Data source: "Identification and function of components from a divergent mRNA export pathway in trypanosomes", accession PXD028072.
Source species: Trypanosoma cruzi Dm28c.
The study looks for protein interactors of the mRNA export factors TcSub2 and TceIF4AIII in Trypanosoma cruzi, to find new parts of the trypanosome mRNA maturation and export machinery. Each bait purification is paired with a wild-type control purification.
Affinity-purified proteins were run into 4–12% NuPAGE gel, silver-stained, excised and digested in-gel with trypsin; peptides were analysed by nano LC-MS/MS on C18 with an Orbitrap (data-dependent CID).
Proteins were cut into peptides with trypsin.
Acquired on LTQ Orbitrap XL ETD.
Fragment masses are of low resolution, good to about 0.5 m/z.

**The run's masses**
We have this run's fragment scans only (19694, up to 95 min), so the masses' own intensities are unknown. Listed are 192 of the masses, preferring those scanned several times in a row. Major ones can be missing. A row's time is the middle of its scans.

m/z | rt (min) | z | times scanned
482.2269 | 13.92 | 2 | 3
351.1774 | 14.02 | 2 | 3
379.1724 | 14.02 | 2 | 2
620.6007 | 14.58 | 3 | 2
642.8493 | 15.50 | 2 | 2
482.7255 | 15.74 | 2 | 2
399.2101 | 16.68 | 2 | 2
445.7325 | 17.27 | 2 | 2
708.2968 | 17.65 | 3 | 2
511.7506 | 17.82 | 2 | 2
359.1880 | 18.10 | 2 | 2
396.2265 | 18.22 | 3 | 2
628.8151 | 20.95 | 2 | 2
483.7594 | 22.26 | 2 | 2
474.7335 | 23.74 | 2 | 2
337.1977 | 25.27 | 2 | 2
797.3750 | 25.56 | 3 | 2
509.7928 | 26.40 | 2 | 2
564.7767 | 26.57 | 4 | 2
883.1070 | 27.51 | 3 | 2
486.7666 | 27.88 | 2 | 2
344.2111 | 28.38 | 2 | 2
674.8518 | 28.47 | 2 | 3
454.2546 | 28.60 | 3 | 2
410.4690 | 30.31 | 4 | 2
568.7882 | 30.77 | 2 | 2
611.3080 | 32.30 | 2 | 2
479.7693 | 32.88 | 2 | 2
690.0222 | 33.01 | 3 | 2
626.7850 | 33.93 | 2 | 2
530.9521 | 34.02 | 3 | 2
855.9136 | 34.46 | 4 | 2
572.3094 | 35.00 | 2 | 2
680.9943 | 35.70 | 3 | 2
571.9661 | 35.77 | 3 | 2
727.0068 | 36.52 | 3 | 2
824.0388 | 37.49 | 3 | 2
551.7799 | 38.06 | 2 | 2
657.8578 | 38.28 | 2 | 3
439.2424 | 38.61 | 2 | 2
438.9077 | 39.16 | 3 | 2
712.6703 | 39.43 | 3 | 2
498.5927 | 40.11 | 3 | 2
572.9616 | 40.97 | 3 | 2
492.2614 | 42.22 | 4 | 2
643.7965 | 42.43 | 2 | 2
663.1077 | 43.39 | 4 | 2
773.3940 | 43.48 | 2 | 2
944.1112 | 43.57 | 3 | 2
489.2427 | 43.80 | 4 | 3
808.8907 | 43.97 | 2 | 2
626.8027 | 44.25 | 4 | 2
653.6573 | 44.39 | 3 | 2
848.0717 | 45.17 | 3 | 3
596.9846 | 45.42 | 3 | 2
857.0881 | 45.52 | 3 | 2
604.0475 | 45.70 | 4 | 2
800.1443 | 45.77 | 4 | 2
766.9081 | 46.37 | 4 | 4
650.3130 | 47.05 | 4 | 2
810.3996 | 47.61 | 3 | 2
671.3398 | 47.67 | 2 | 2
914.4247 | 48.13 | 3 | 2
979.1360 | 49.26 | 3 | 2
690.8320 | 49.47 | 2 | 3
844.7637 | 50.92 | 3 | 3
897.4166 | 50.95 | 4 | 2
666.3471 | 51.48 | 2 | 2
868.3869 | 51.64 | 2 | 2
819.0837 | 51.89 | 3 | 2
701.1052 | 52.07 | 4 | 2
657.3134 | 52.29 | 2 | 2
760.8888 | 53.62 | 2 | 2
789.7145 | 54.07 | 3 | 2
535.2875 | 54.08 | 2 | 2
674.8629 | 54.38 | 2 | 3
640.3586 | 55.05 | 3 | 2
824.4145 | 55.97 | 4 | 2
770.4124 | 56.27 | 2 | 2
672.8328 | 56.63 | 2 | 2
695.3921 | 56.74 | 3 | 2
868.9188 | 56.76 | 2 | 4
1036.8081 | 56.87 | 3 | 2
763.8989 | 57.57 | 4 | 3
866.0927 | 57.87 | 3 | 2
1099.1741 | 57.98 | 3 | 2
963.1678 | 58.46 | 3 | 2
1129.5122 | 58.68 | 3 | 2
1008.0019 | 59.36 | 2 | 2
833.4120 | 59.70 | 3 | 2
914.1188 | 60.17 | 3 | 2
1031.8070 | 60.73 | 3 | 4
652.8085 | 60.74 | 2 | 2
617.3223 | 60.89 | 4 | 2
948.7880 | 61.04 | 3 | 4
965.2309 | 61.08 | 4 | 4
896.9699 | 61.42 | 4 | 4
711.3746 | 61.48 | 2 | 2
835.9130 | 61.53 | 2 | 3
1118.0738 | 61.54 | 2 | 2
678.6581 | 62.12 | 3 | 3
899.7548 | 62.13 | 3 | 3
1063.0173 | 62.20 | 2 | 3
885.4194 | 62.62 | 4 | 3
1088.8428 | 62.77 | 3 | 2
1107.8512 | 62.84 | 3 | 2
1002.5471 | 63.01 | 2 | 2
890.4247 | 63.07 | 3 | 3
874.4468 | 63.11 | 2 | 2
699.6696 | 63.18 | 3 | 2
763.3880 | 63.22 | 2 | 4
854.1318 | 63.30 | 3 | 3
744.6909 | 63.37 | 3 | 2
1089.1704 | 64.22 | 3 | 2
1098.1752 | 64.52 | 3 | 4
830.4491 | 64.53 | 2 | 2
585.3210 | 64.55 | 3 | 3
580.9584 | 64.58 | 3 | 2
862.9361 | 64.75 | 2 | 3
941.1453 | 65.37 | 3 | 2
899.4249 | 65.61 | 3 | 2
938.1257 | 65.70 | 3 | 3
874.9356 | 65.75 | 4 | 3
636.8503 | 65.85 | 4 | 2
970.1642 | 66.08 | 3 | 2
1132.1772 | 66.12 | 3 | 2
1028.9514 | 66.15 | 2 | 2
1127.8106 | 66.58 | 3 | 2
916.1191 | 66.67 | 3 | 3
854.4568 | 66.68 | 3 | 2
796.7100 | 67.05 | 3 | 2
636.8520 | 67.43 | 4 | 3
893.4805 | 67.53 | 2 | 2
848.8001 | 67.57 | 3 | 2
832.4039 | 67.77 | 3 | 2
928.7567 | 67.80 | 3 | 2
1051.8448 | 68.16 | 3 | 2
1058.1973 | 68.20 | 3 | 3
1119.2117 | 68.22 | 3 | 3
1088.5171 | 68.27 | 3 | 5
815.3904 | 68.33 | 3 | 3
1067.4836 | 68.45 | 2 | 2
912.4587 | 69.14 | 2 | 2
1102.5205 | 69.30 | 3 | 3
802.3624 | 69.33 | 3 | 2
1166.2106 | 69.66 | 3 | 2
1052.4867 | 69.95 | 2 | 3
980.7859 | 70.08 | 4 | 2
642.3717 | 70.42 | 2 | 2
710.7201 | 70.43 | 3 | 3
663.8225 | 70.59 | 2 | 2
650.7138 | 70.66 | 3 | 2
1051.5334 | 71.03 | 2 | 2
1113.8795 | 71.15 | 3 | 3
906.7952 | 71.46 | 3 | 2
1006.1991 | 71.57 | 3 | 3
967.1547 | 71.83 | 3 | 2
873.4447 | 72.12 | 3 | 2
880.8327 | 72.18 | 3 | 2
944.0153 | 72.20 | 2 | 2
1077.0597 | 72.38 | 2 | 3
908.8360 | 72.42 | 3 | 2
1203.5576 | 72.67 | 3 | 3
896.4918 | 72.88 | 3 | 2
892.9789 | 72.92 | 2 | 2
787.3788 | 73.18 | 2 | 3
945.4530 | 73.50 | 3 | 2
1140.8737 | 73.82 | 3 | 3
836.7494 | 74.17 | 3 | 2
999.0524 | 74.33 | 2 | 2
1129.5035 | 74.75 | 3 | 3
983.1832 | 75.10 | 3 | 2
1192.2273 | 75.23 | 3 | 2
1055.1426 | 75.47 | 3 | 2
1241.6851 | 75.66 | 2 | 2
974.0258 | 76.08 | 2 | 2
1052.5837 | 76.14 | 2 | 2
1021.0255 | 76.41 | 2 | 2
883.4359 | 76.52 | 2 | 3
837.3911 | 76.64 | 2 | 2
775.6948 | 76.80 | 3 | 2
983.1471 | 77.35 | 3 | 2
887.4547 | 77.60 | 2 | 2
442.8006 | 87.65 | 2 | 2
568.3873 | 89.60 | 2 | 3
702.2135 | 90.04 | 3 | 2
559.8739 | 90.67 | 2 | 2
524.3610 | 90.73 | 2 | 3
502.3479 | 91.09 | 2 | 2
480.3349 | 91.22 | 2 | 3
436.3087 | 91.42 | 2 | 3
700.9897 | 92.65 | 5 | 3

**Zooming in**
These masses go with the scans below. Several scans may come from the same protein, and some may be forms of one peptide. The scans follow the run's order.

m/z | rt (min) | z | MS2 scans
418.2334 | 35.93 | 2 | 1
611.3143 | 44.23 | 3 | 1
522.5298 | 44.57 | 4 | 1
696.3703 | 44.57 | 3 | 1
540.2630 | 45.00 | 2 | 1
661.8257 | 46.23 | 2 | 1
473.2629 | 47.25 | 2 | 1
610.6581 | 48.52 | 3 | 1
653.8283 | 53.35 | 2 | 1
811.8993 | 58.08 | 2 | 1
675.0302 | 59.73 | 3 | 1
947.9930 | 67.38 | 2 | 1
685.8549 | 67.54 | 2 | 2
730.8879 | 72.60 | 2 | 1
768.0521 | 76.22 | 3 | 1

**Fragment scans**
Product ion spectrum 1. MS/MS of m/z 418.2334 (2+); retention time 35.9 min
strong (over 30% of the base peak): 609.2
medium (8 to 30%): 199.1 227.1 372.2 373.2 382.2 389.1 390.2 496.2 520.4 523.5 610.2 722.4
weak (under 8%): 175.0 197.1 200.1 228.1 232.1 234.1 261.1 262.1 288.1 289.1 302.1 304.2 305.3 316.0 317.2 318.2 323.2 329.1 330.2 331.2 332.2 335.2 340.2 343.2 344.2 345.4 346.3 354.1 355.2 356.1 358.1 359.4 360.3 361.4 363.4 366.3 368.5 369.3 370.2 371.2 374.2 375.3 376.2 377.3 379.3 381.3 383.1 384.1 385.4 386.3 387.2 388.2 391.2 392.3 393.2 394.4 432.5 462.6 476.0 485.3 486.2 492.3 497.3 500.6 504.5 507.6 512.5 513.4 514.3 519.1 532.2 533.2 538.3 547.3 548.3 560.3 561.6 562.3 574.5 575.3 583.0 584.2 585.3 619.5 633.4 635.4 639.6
Peptide: ILIDM[+15.9949]SK (0.95)
Peak assignments:
* 609.2 = y5
* 227.1 = b2
* 199.1 = a2
* 610.2 = y5 M+1
* 496.2 = y4
* 722.4 = y6
* 497.3 = y4 M+1
* 340.2 = b3
* 234.1 = y2

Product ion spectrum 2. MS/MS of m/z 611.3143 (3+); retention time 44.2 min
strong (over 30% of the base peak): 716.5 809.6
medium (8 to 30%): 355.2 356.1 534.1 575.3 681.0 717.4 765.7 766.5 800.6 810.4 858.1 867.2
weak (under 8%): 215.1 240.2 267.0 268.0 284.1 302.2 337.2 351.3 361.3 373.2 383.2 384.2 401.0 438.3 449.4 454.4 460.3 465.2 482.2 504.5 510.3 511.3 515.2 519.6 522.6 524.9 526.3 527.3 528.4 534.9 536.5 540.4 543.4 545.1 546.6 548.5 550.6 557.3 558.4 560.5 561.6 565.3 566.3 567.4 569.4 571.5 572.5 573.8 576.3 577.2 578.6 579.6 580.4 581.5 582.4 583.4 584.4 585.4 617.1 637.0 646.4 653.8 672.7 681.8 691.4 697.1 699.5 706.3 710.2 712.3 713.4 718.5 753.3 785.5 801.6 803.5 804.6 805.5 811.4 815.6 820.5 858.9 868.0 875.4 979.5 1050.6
Peptide: VDSVAQLAEVEASEKEK (0.99)
Peak assignments:
* 809.6 = y15 2+
* 716.5 = y13 2+
* 867.2 = y16 2+
* 858.1 = y16-H2O 2+
* 681.0 = y12 2+
* 765.7 = y14 2+
* 800.6 = y15-H2O 2+
* 215.1 = b2
* 560.5 = y10 2+
* 383.2 = b4-H2O
* 284.1 = b3-H2O
* 524.9 = y9 2+
* 691.4 = y6
* 571.5 = b11 2+
* 617.1 = y11 2+

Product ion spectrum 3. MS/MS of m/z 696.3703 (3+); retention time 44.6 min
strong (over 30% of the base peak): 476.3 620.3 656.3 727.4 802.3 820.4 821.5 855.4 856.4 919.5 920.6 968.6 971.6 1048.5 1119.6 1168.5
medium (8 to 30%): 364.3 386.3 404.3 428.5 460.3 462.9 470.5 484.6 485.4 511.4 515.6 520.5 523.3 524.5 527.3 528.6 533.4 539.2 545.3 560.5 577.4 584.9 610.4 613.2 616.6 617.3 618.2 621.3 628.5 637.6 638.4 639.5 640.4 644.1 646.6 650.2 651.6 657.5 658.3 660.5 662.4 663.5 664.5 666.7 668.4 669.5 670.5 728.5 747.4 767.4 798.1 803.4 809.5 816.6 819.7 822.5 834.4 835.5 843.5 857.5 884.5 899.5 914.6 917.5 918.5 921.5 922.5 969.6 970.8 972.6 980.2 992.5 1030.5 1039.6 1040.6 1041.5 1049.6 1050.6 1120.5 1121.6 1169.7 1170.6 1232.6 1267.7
Peptide: VRVDSVAQLAEVEASEKEK (0.99)
Peak assignments:
* 820.4 = y7
* 855.4 = b8
* 919.5 = y8
* 656.3 = b6
* 1048.5 = y9
* 856.4 = b8 M+1
* 1119.6 = y10
* 821.5 = y7 M+1
* 620.3 = y5
* 727.4 = b7
* 1168.5 = b11
* 920.6 = y8 M+1
* 968.6 = b9
* 1120.5 = y10 M+1
* 1049.6 = y9 M+1
* 560.5 = y10 2+
* 584.9 = b11 2+
* 428.5 = b8 2+
* 533.4 = y4
* 657.5 = b6 M+1
* 1169.7 = b11 M+1
* 1039.6 = b10
* 520.5 = b10 2+
* 809.5 = y15 2+
* 728.5 = b7 M+1
* 1232.6 = y11
* 621.3 = y5 M+1
* 404.3 = y3
* 1267.7 = b12
* 1040.6 = b10 M+1
* 364.3 = b7 2+

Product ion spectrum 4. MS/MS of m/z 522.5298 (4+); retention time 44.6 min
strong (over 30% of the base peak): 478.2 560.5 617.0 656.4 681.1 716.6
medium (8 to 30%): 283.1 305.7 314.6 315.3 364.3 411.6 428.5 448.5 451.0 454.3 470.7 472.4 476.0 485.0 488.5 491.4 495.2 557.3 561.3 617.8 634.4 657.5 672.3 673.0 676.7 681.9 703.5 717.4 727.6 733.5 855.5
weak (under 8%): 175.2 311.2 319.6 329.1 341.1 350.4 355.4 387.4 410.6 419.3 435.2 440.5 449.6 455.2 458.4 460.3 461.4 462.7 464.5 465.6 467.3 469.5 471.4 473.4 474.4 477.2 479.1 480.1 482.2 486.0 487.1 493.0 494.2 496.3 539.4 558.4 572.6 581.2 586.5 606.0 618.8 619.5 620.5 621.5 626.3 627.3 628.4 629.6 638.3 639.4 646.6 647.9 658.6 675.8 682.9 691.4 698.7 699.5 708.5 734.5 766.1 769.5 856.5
The same neutral mass as scan 3, at another charge and at about the same time. The peaks in common include that scan's b6, b7, b7 2+, b8, b8 2+ and y10 2+.
Peptide: VRVDSVAQLAEVEASEKEK (0.99)
Peak assignments:
* 716.6 = y13 2+
* 560.5 = y10 2+
* 681.1 = y12 2+
* 617.0 = y11 2+
* 478.2 = y13 3+
* 656.4 = b6
* 485.0 = b9 2+
* 557.3 = b5
* 657.5 = b6 M+1
* 428.5 = b8 2+
* 364.3 = b7 2+
* 727.6 = b7
* 855.5 = b8
* 476.0 = b9-H2O 2+
* 634.4 = b12 2+
* 558.4 = b5 M+1
* 856.5 = b8 M+1
* 691.4 = y6

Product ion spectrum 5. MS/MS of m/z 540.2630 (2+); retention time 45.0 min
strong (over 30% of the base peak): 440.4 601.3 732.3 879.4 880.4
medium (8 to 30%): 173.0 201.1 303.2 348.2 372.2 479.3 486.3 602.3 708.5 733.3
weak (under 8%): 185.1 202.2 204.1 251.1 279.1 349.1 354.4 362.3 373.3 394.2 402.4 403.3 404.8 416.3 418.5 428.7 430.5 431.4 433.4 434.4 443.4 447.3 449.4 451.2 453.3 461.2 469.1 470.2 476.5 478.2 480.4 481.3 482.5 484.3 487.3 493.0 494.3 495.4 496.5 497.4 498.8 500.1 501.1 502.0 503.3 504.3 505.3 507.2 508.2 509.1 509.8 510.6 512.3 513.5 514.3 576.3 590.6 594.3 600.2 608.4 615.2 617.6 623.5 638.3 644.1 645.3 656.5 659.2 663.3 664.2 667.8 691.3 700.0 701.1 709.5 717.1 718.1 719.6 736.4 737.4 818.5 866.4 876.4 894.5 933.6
Peptide: SLFMDNPAGK (0.99)
Peak assignments:
* 440.4 = y8 2+
* 879.4 = y8
* 732.3 = y7
* 601.3 = y6
* 880.4 = y8 M+1
* 733.3 = y7 M+1
* 348.2 = b3
* 173.0 = a2
* 201.1 = b2
* 602.3 = y6 M+1
* 486.3 = y5
* 372.2 = y4
* 479.3 = b4
* 708.5 = b6
* 594.3 = b5
* 709.5 = b6 M+1
* 204.1 = y2
* 876.4 = b8
* 451.2 = a4
* 480.4 = b4 M+1
* 691.3 = b6-NH3
* 373.3 = y4 M+1
* 576.3 = b5-H2O
* 461.2 = b4-H2O

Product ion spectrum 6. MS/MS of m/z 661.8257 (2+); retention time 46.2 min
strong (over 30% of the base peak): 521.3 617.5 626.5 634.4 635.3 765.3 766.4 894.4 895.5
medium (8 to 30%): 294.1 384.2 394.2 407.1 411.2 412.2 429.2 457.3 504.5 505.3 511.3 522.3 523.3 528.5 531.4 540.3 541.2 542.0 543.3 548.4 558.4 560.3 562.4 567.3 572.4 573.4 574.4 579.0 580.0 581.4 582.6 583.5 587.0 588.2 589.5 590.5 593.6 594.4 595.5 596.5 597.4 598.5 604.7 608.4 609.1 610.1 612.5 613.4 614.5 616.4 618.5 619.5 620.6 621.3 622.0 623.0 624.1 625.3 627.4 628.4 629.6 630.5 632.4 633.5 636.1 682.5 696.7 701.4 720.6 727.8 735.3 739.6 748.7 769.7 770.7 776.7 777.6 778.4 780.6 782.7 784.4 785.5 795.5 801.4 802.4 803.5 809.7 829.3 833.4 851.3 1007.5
Peptide: GSGNLEMINIM[+15.9949]K (0.99)
Peak assignments:
* 894.4 = y7
* 521.3 = y4
* 765.3 = y6
* 634.4 = y5
* 895.5 = y7 M+1
* 766.4 = y6 M+1
* 635.3 = y5 M+1
* 541.2 = b6-NH3
* 616.4 = y5-H2O
* 784.4 = b8-H2O
* 522.3 = y4 M+1
* 407.1 = y3
* 412.2 = b5-NH3
* 1007.5 = y8
* 802.4 = b8
* 429.2 = b5
* 558.4 = b6
* 411.2 = b5-H2O
* 294.1 = y2

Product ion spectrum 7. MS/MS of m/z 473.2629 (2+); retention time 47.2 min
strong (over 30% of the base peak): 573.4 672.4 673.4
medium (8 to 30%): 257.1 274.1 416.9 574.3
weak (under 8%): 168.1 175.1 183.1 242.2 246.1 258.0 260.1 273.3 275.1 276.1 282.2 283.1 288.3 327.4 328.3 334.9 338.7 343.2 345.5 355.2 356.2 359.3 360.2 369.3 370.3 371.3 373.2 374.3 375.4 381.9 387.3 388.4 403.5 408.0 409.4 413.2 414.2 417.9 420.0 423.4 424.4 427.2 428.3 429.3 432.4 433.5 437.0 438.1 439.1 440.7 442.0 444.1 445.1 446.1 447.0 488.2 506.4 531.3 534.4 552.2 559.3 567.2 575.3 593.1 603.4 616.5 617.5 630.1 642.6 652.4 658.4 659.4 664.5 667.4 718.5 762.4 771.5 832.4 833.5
Peptide: LC[+57.0215]VDAVLR (0.99)
Peak assignments:
* 672.4 = y6
* 573.4 = y5
* 673.4 = y6 M+1
* 274.1 = b2
* 416.9 = y7 2+
* 257.1 = b2-NH3
* 574.3 = y5 M+1
* 373.2 = b3
* 832.4 = y7
* 246.1 = a2
* 387.3 = y3
* 288.3 = y2
* 833.5 = y7 M+1
* 175.1 = y1
* 488.2 = b4
* 559.3 = b5
* 374.3 = b3 M+1
* 388.4 = y3 M+1

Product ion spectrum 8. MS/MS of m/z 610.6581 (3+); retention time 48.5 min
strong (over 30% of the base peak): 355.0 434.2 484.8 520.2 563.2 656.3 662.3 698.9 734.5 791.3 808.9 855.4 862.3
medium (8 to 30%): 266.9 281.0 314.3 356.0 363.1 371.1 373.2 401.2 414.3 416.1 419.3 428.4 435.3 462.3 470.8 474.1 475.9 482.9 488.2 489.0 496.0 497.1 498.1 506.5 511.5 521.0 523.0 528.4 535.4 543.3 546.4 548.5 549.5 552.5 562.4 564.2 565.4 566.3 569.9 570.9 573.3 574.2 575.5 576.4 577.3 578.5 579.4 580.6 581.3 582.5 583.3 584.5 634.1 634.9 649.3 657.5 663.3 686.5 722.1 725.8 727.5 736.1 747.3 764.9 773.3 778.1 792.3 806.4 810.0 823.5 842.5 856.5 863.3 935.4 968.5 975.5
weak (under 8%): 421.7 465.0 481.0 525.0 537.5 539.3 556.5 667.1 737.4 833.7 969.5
Relative to scan 3, this peptide measures about 257.14 Da lighter. Recurring here: that scan's b6, b8, b8 2+, b9 and b10 2+. Moved by the same mass: that scan's y5 to 363.1 (y3 here), y7 to 563.2 (y5 here), y8 to 662.3 (y6 here), y9 to 791.3 (y7 here), y10 to 862.3 (y8 here).
Peptide: VRVDSVAQLAEVEASEK (0.99)
Peak assignments:
* 791.3 = y7
* 484.8 = b9 2+
* 862.3 = y8
* 662.3 = y6
* 520.2 = b10 2+
* 855.4 = b8
* 734.5 = b14 2+
* 563.2 = y5
* 698.9 = b13 2+
* 434.2 = y4
* 656.3 = b6
* 863.3 = y8 M+1
* 792.3 = y7 M+1
* 856.5 = b8 M+1
* 663.3 = y6 M+1
* 428.4 = b8 2+
* 363.1 = y3
* 975.5 = y9
* 488.2 = y9 2+
* 842.5 = b16 2+
* 778.1 = b15 2+
* 968.5 = b9
* 564.2 = y5 M+1
* 416.1 = y4-H2O
* 657.5 = b6 M+1
* 552.5 = y10 2+
* 539.3 = b5-H2O
* 969.5 = b9 M+1

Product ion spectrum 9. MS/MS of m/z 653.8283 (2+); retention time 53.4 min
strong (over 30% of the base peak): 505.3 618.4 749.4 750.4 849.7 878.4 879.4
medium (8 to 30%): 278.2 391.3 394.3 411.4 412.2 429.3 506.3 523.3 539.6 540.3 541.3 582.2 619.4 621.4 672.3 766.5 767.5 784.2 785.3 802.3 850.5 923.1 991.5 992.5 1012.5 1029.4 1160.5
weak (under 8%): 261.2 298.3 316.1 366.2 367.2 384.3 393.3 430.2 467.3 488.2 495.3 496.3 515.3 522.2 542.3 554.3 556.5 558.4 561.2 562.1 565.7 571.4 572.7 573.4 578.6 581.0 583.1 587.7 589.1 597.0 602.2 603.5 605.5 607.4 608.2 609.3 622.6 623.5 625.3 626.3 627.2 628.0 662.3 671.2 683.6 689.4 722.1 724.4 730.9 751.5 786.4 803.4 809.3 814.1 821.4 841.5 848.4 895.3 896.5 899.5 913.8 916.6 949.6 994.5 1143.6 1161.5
Compared with scan 6, this peptide measures about 15.99 Da lighter. The peaks in common include scan 6's b5, b6 and b8. Shifted by that mass: that scan's y2 to 278.2, y3 to 391.3, y4 to 505.3, y5 to 618.4, y6 to 749.4.
Peptide: GSGNLEMINIMK (0.99)
Peak assignments:
* 878.4 = y7
* 749.4 = y6
* 505.3 = y4
* 618.4 = y5
* 750.4 = y6 M+1
* 879.4 = y7 M+1
* 991.5 = y8
* 541.3 = b6-NH3
* 412.2 = b5-NH3
* 506.3 = y4 M+1
* 540.3 = b6-H2O
* 785.3 = b8-NH3
* 802.3 = b8
* 429.3 = b5
* 278.2 = y2
* 391.3 = y3
* 619.4 = y5 M+1
* 992.5 = y8 M+1
* 582.2 = y10 2+
* 1029.4 = b10
* 672.3 = b7-NH3
* 1160.5 = b11
* 1012.5 = b10-NH3
* 316.1 = b4
* 786.4 = b8-NH3 M+1
* 671.2 = b7-H2O
* 1161.5 = b11 M+1
* 803.4 = b8 M+1
* 488.2 = y4-NH3
* 689.4 = b7
* 899.5 = b9-NH3
* 916.6 = b9
* 558.4 = b6
* 542.3 = b6-NH3 M+1
* 430.2 = b5 M+1
* 1143.6 = b11-NH3

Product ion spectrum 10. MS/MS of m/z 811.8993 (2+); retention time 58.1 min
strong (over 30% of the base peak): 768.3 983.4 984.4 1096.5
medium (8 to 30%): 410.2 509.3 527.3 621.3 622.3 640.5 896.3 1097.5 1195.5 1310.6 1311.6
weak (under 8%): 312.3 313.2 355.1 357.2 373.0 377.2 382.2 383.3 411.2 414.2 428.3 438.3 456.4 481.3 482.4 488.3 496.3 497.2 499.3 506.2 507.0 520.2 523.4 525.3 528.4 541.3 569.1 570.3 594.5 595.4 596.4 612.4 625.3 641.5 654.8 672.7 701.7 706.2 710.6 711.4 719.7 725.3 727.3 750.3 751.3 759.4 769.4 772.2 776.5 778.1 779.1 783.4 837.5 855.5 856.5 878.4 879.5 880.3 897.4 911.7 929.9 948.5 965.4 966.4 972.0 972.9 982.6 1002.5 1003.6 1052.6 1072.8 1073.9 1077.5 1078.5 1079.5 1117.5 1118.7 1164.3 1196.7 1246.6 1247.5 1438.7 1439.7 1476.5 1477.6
Peptide: ALGADVLSQFDETEK (0.99)
Peak assignments:
* 983.4 = y8
* 1096.5 = y9
* 984.4 = y8 M+1
* 768.3 = y6
* 1097.5 = y9 M+1
* 896.3 = y7
* 527.3 = b6
* 640.5 = b7
* 621.3 = y5
* 1195.5 = y10
* 1310.6 = y11
* 410.2 = b5-H2O
* 1311.6 = y11 M+1
* 509.3 = b6-H2O
* 769.4 = y6 M+1
* 641.5 = b7 M+1
* 897.4 = y7 M+1
* 428.3 = b5
* 1246.6 = b12
* 377.2 = y3
* 965.4 = y8-H2O
* 506.2 = y4
* 1078.5 = y9-H2O
* 1002.5 = b10
* 1196.7 = y10 M+1
* 1439.7 = y13 M+1
* 499.3 = a6
* 1438.7 = y13
* 878.4 = y7-H2O
* 1117.5 = b11
* 1247.5 = b12 M+1
* 855.5 = b9
* 411.2 = b5-H2O M+1
* 1118.7 = b11 M+1
* 313.2 = b4
* 1003.6 = b10 M+1
* 750.3 = y6-H2O
* 528.4 = b6 M+1

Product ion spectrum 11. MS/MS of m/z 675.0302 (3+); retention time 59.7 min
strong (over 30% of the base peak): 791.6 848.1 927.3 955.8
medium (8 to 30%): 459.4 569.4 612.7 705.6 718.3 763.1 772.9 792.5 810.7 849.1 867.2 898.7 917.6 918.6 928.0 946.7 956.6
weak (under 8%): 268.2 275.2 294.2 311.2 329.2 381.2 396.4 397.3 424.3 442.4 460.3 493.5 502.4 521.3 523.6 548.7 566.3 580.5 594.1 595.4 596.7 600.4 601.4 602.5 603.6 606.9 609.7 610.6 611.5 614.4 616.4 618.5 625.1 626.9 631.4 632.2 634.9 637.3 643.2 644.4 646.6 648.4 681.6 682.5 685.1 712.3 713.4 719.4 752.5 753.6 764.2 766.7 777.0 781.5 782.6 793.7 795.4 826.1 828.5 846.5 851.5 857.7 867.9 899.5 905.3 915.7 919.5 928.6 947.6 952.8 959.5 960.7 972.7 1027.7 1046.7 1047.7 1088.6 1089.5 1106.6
Peptide: LGGTLGDSYLEPGFLLDKK (0.99)
Peak assignments:
* 791.6 = y14 2+
* 955.8 = y18 2+
* 848.1 = y15 2+
* 927.3 = y17 2+
* 917.6 = y8
* 946.7 = y18-H2O 2+
* 918.6 = y8 M+1
* 763.1 = y13 2+
* 898.7 = y16 2+
* 459.4 = y8 2+
* 705.6 = y12 2+
* 442.4 = b5
* 275.2 = y2
* 329.2 = b4
* 1106.6 = b11
* 1046.7 = y9
* 616.4 = y5
* 614.4 = b7
* 1047.7 = y9 M+1

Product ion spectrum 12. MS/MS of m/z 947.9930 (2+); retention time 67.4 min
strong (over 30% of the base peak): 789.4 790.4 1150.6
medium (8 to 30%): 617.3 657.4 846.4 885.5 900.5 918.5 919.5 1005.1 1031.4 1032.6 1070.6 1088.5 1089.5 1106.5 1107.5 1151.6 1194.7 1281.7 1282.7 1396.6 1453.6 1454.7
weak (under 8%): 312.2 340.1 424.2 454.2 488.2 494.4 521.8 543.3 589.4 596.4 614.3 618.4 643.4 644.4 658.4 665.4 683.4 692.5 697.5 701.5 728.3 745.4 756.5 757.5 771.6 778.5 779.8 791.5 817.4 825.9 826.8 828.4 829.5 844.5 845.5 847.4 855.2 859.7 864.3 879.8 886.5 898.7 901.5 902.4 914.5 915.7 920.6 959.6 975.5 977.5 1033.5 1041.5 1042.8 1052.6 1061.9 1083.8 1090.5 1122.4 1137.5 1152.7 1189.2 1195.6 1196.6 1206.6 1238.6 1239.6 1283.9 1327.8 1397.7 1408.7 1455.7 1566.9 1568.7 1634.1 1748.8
Against scan 11, the neutral mass is about 128.10 Da lighter. The peaks in common include scan 11's b7 and b11. Shifted by that mass: scan 11's y5 to 488.2 (y4 here), y8 to 789.4 (y7 here), y9 to 918.5 (y8 here).
Peptide: LGGTLGDSYLEPGFLLDK (0.99)
Peak assignments:
* 789.4 = y7
* 790.4 = y7 M+1
* 1031.4 = y9
* 918.5 = y8
* 1453.6 = y13
* 1088.5 = b11-H2O
* 1281.7 = y11
* 919.5 = y8 M+1
* 1106.5 = b11
* 1454.7 = y13 M+1
* 1032.6 = y9 M+1
* 900.5 = y8-H2O
* 617.3 = y5-H2O
* 1194.7 = y10
* 1089.5 = b11-H2O M+1
* 1282.7 = y11 M+1
* 1107.5 = b11 M+1
* 846.4 = b9-H2O
* 1396.6 = y12
* 1195.6 = y10 M+1
* 488.2 = y4
* 614.3 = b7
* 596.4 = b7-H2O
* 864.3 = b9
* 683.4 = b8-H2O
* 847.4 = b9-H2O M+1
* 1397.7 = y12 M+1
* 1566.9 = y14
* 977.5 = b10
* 692.5 = y6
* 1748.8 = b17
* 424.2 = b5-H2O
* 701.5 = b8

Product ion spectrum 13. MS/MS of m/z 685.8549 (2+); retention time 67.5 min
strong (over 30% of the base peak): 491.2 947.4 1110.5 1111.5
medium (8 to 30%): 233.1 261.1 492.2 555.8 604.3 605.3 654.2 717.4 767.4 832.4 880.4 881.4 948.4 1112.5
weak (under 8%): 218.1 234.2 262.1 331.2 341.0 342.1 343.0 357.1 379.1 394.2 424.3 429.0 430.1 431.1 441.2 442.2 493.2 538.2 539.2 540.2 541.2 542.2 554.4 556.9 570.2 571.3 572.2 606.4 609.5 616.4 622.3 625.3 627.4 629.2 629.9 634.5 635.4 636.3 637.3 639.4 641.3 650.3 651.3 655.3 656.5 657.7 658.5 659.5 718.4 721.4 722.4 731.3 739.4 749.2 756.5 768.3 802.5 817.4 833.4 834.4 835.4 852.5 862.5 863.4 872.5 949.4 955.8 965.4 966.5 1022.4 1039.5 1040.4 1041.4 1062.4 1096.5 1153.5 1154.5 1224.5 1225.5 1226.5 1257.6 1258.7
Peptide: LFYDDLLC[+57.0215]IAK (0.99)
Peak assignments:
* 1110.5 = y9
* 1111.5 = y9 M+1
* 491.2 = y4
* 947.4 = y8
* 604.3 = y5
* 233.1 = a2
* 555.8 = y9 2+
* 832.4 = y7
* 948.4 = y8 M+1
* 261.1 = b2
* 717.4 = y6
* 880.4 = b7
* 605.3 = y5 M+1
* 767.4 = b6
* 492.2 = y4 M+1
* 654.2 = b5
* 881.4 = b7 M+1
* 833.4 = y7 M+1
* 539.2 = b4
* 636.3 = b5-H2O
* 1153.5 = b9
* 1257.6 = y10
* 749.2 = b6-H2O
* 1224.5 = b10
* 718.4 = y6 M+1
* 768.3 = b6 M+1
* 1154.5 = b9 M+1
* 424.3 = b3
* 1040.4 = b8
* 862.5 = b7-H2O
* 331.2 = y3
* 218.1 = y2
* 852.5 = a7
* 1041.4 = b8 M+1
* 540.2 = b4 M+1
* 637.3 = b5-H2O M+1
* 863.4 = b7-H2O M+1
* 1258.7 = y10 M+1
* 1022.4 = b8-H2O

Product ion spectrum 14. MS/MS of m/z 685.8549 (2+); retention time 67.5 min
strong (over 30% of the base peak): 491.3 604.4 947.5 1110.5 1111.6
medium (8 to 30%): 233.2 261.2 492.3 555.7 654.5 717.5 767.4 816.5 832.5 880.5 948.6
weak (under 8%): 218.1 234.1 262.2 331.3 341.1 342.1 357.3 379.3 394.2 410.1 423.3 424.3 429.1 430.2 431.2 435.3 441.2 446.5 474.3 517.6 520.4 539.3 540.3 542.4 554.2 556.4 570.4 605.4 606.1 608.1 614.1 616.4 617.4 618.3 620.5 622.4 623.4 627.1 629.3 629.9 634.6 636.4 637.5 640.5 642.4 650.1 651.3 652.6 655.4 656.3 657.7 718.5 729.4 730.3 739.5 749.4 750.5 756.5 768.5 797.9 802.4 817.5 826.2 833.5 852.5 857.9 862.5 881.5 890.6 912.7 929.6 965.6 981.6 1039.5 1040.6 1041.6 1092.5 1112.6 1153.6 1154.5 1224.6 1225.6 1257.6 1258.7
The same precursor as scan 13 and at about the same time. Recurring here: scan 13's y4, y5, y6, y7, y8, y9, y9 2+ and y10.
Peptide: LFYDDLLC[+57.0215]IAK (0.99)
Peak assignments:
* 1110.5 = y9
* 1111.6 = y9 M+1
* 947.5 = y8
* 491.3 = y4
* 604.4 = y5
* 832.5 = y7
* 261.2 = b2
* 555.7 = y9 2+
* 948.6 = y8 M+1
* 880.5 = b7
* 233.2 = a2
* 717.5 = y6
* 767.4 = b6
* 492.3 = y4 M+1
* 605.4 = y5 M+1
* 833.5 = y7 M+1
* 881.5 = b7 M+1
* 749.4 = b6-H2O
* 862.5 = b7-H2O
* 539.3 = b4
* 1257.6 = y10
* 1153.6 = b9
* 331.3 = y3
* 1040.6 = b8
* 718.5 = y6 M+1
* 218.1 = y2
* 1041.6 = b8 M+1
* 424.3 = b3
* 768.5 = b6 M+1
* 1258.7 = y10 M+1
* 1224.6 = b10
* 1154.5 = b9 M+1
* 929.6 = y8-H2O
* 750.5 = b6-H2O M+1

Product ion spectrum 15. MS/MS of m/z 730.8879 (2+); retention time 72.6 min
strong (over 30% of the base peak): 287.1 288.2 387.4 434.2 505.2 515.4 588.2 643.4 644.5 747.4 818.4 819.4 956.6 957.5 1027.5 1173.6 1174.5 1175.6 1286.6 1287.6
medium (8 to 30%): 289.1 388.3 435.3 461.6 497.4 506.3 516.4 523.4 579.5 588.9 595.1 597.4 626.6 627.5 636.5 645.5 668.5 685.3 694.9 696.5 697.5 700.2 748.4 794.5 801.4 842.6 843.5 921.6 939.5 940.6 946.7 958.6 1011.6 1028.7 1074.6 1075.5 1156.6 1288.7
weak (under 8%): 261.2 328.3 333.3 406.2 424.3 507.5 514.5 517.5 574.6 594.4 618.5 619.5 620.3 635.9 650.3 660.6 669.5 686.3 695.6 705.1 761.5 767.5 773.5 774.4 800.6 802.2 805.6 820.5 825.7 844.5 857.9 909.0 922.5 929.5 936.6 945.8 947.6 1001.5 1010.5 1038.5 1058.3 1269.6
Peptide: [+42.0106]-MLFANQAQQVLR (0.99)
Peak assignments:
* 644.5 = y11 2+
* 515.4 = y4
* 588.2 = y10 2+
* 643.4 = y5
* 818.4 = b7
* 956.6 = y8
* 434.2 = b3
* 1287.6 = y11
* 1173.6 = b10
* 1286.6 = b11
* 957.5 = y8 M+1
* 505.2 = b4
* 288.2 = y2
* 387.4 = y3
* 747.4 = b6
* 819.4 = b7 M+1
* 1027.5 = y9
* 287.1 = b2
* 842.6 = y7
* 1028.7 = y9 M+1
* 516.4 = y4 M+1
* 1288.7 = y11 M+1
* 801.4 = b7-NH3
* 843.5 = y7 M+1
* 939.5 = y8-NH3
* 506.3 = b4 M+1
* 1074.6 = b9
* 748.4 = b6 M+1
* 435.3 = b3 M+1
* 1156.6 = b10-NH3 or y10-H2O
* 388.3 = y3 M+1
* 1010.5 = y9-NH3
* 406.2 = a3
* 929.5 = b8-NH3
* 802.2 = b7-NH3 M+1
* 1269.6 = b11-NH3
* 514.5 = y9 2+

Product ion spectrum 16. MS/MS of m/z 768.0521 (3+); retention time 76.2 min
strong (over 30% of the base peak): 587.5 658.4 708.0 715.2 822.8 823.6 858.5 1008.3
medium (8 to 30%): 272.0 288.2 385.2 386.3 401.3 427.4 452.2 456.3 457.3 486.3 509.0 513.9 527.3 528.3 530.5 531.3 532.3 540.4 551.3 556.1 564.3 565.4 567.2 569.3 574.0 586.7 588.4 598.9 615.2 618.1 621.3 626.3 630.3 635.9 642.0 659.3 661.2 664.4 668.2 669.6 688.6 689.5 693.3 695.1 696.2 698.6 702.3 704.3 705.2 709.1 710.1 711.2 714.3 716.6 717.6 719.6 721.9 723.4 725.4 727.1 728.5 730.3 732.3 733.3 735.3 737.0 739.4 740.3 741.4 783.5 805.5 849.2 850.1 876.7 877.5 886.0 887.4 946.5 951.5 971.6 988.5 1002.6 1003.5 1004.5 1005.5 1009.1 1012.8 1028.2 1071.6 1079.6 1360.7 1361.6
Peptide: [+26.0157]-TQDDEVGDGTTSVTVLAGELLR (0.85)
Peak assignments:
* 587.5 = y5
* 658.4 = y6
* 1008.3 = b20 2+
* 708.0 = b14-H2O 2+
* 822.8 = b16 2+
* 858.5 = b17 2+
* 588.4 = y5 M+1
* 530.5 = y4
* 659.3 = y6 M+1
* 971.6 = y9
* 714.3 = b6
* 951.5 = b19 2+
* 288.2 = y2
* 401.3 = y3
* 486.3 = b4
* 615.2 = b5

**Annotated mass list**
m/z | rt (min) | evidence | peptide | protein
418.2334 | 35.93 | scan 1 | ILIDM[+15.9949]SK | CCT-beta (A0A2V2UJF4)
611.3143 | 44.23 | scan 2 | VDSVAQLAEVEASEKEK | CCT-beta (A0A2V2UJF4)
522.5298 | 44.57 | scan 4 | VRVDSVAQLAEVEASEKEK | CCT-beta (A0A2V2UJF4)
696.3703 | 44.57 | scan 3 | VRVDSVAQLAEVEASEKEK | CCT-beta (A0A2V2UJF4)
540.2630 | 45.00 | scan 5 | SLFMDNPAGK | CCT-beta (A0A2V2UJF4)
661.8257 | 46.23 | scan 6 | GSGNLEMINIM[+15.9949]K | CCT-beta (A0A2V2UJF4)
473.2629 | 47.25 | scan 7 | LC[+57.0215]VDAVLR | CCT-beta (A0A2V2UJF4)
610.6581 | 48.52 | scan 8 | VRVDSVAQLAEVEASEK | CCT-beta (A0A2V2UJF4)
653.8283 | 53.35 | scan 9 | GSGNLEMINIMK | CCT-beta (A0A2V2UJF4)
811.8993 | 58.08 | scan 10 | ALGADVLSQFDETEK | CCT-beta (A0A2V2UJF4)
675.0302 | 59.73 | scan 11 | LGGTLGDSYLEPGFLLDKK | CCT-beta (A0A2V2UJF4)
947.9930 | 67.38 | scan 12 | LGGTLGDSYLEPGFLLDK | CCT-beta (A0A2V2UJF4)
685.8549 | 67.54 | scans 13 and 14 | LFYDDLLC[+57.0215]IAK | CCT-beta (A0A2V2UJF4)
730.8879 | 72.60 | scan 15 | [+42.0106]-MLFANQAQQVLR | CCT-beta (A0A2V2UJF4)
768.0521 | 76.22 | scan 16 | [+26.0157]-TQDDEVGDGTTSVTVLAGELLR | CCT-beta (A0A2V2UJF4)

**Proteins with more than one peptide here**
- Scans 1, 2, 3, 4, 5, 6, 7, 8, 9, 10, 11, 12, 13, 14, 15 and 16: 13 peptides of CCT-beta (C4B63_252g22, A0A2V2UJF4). These scans cover residues 1-12, 72-110, 153-163, 181-188, 191-202, 204-222, 255-273 and 325-339 of its 529 residues.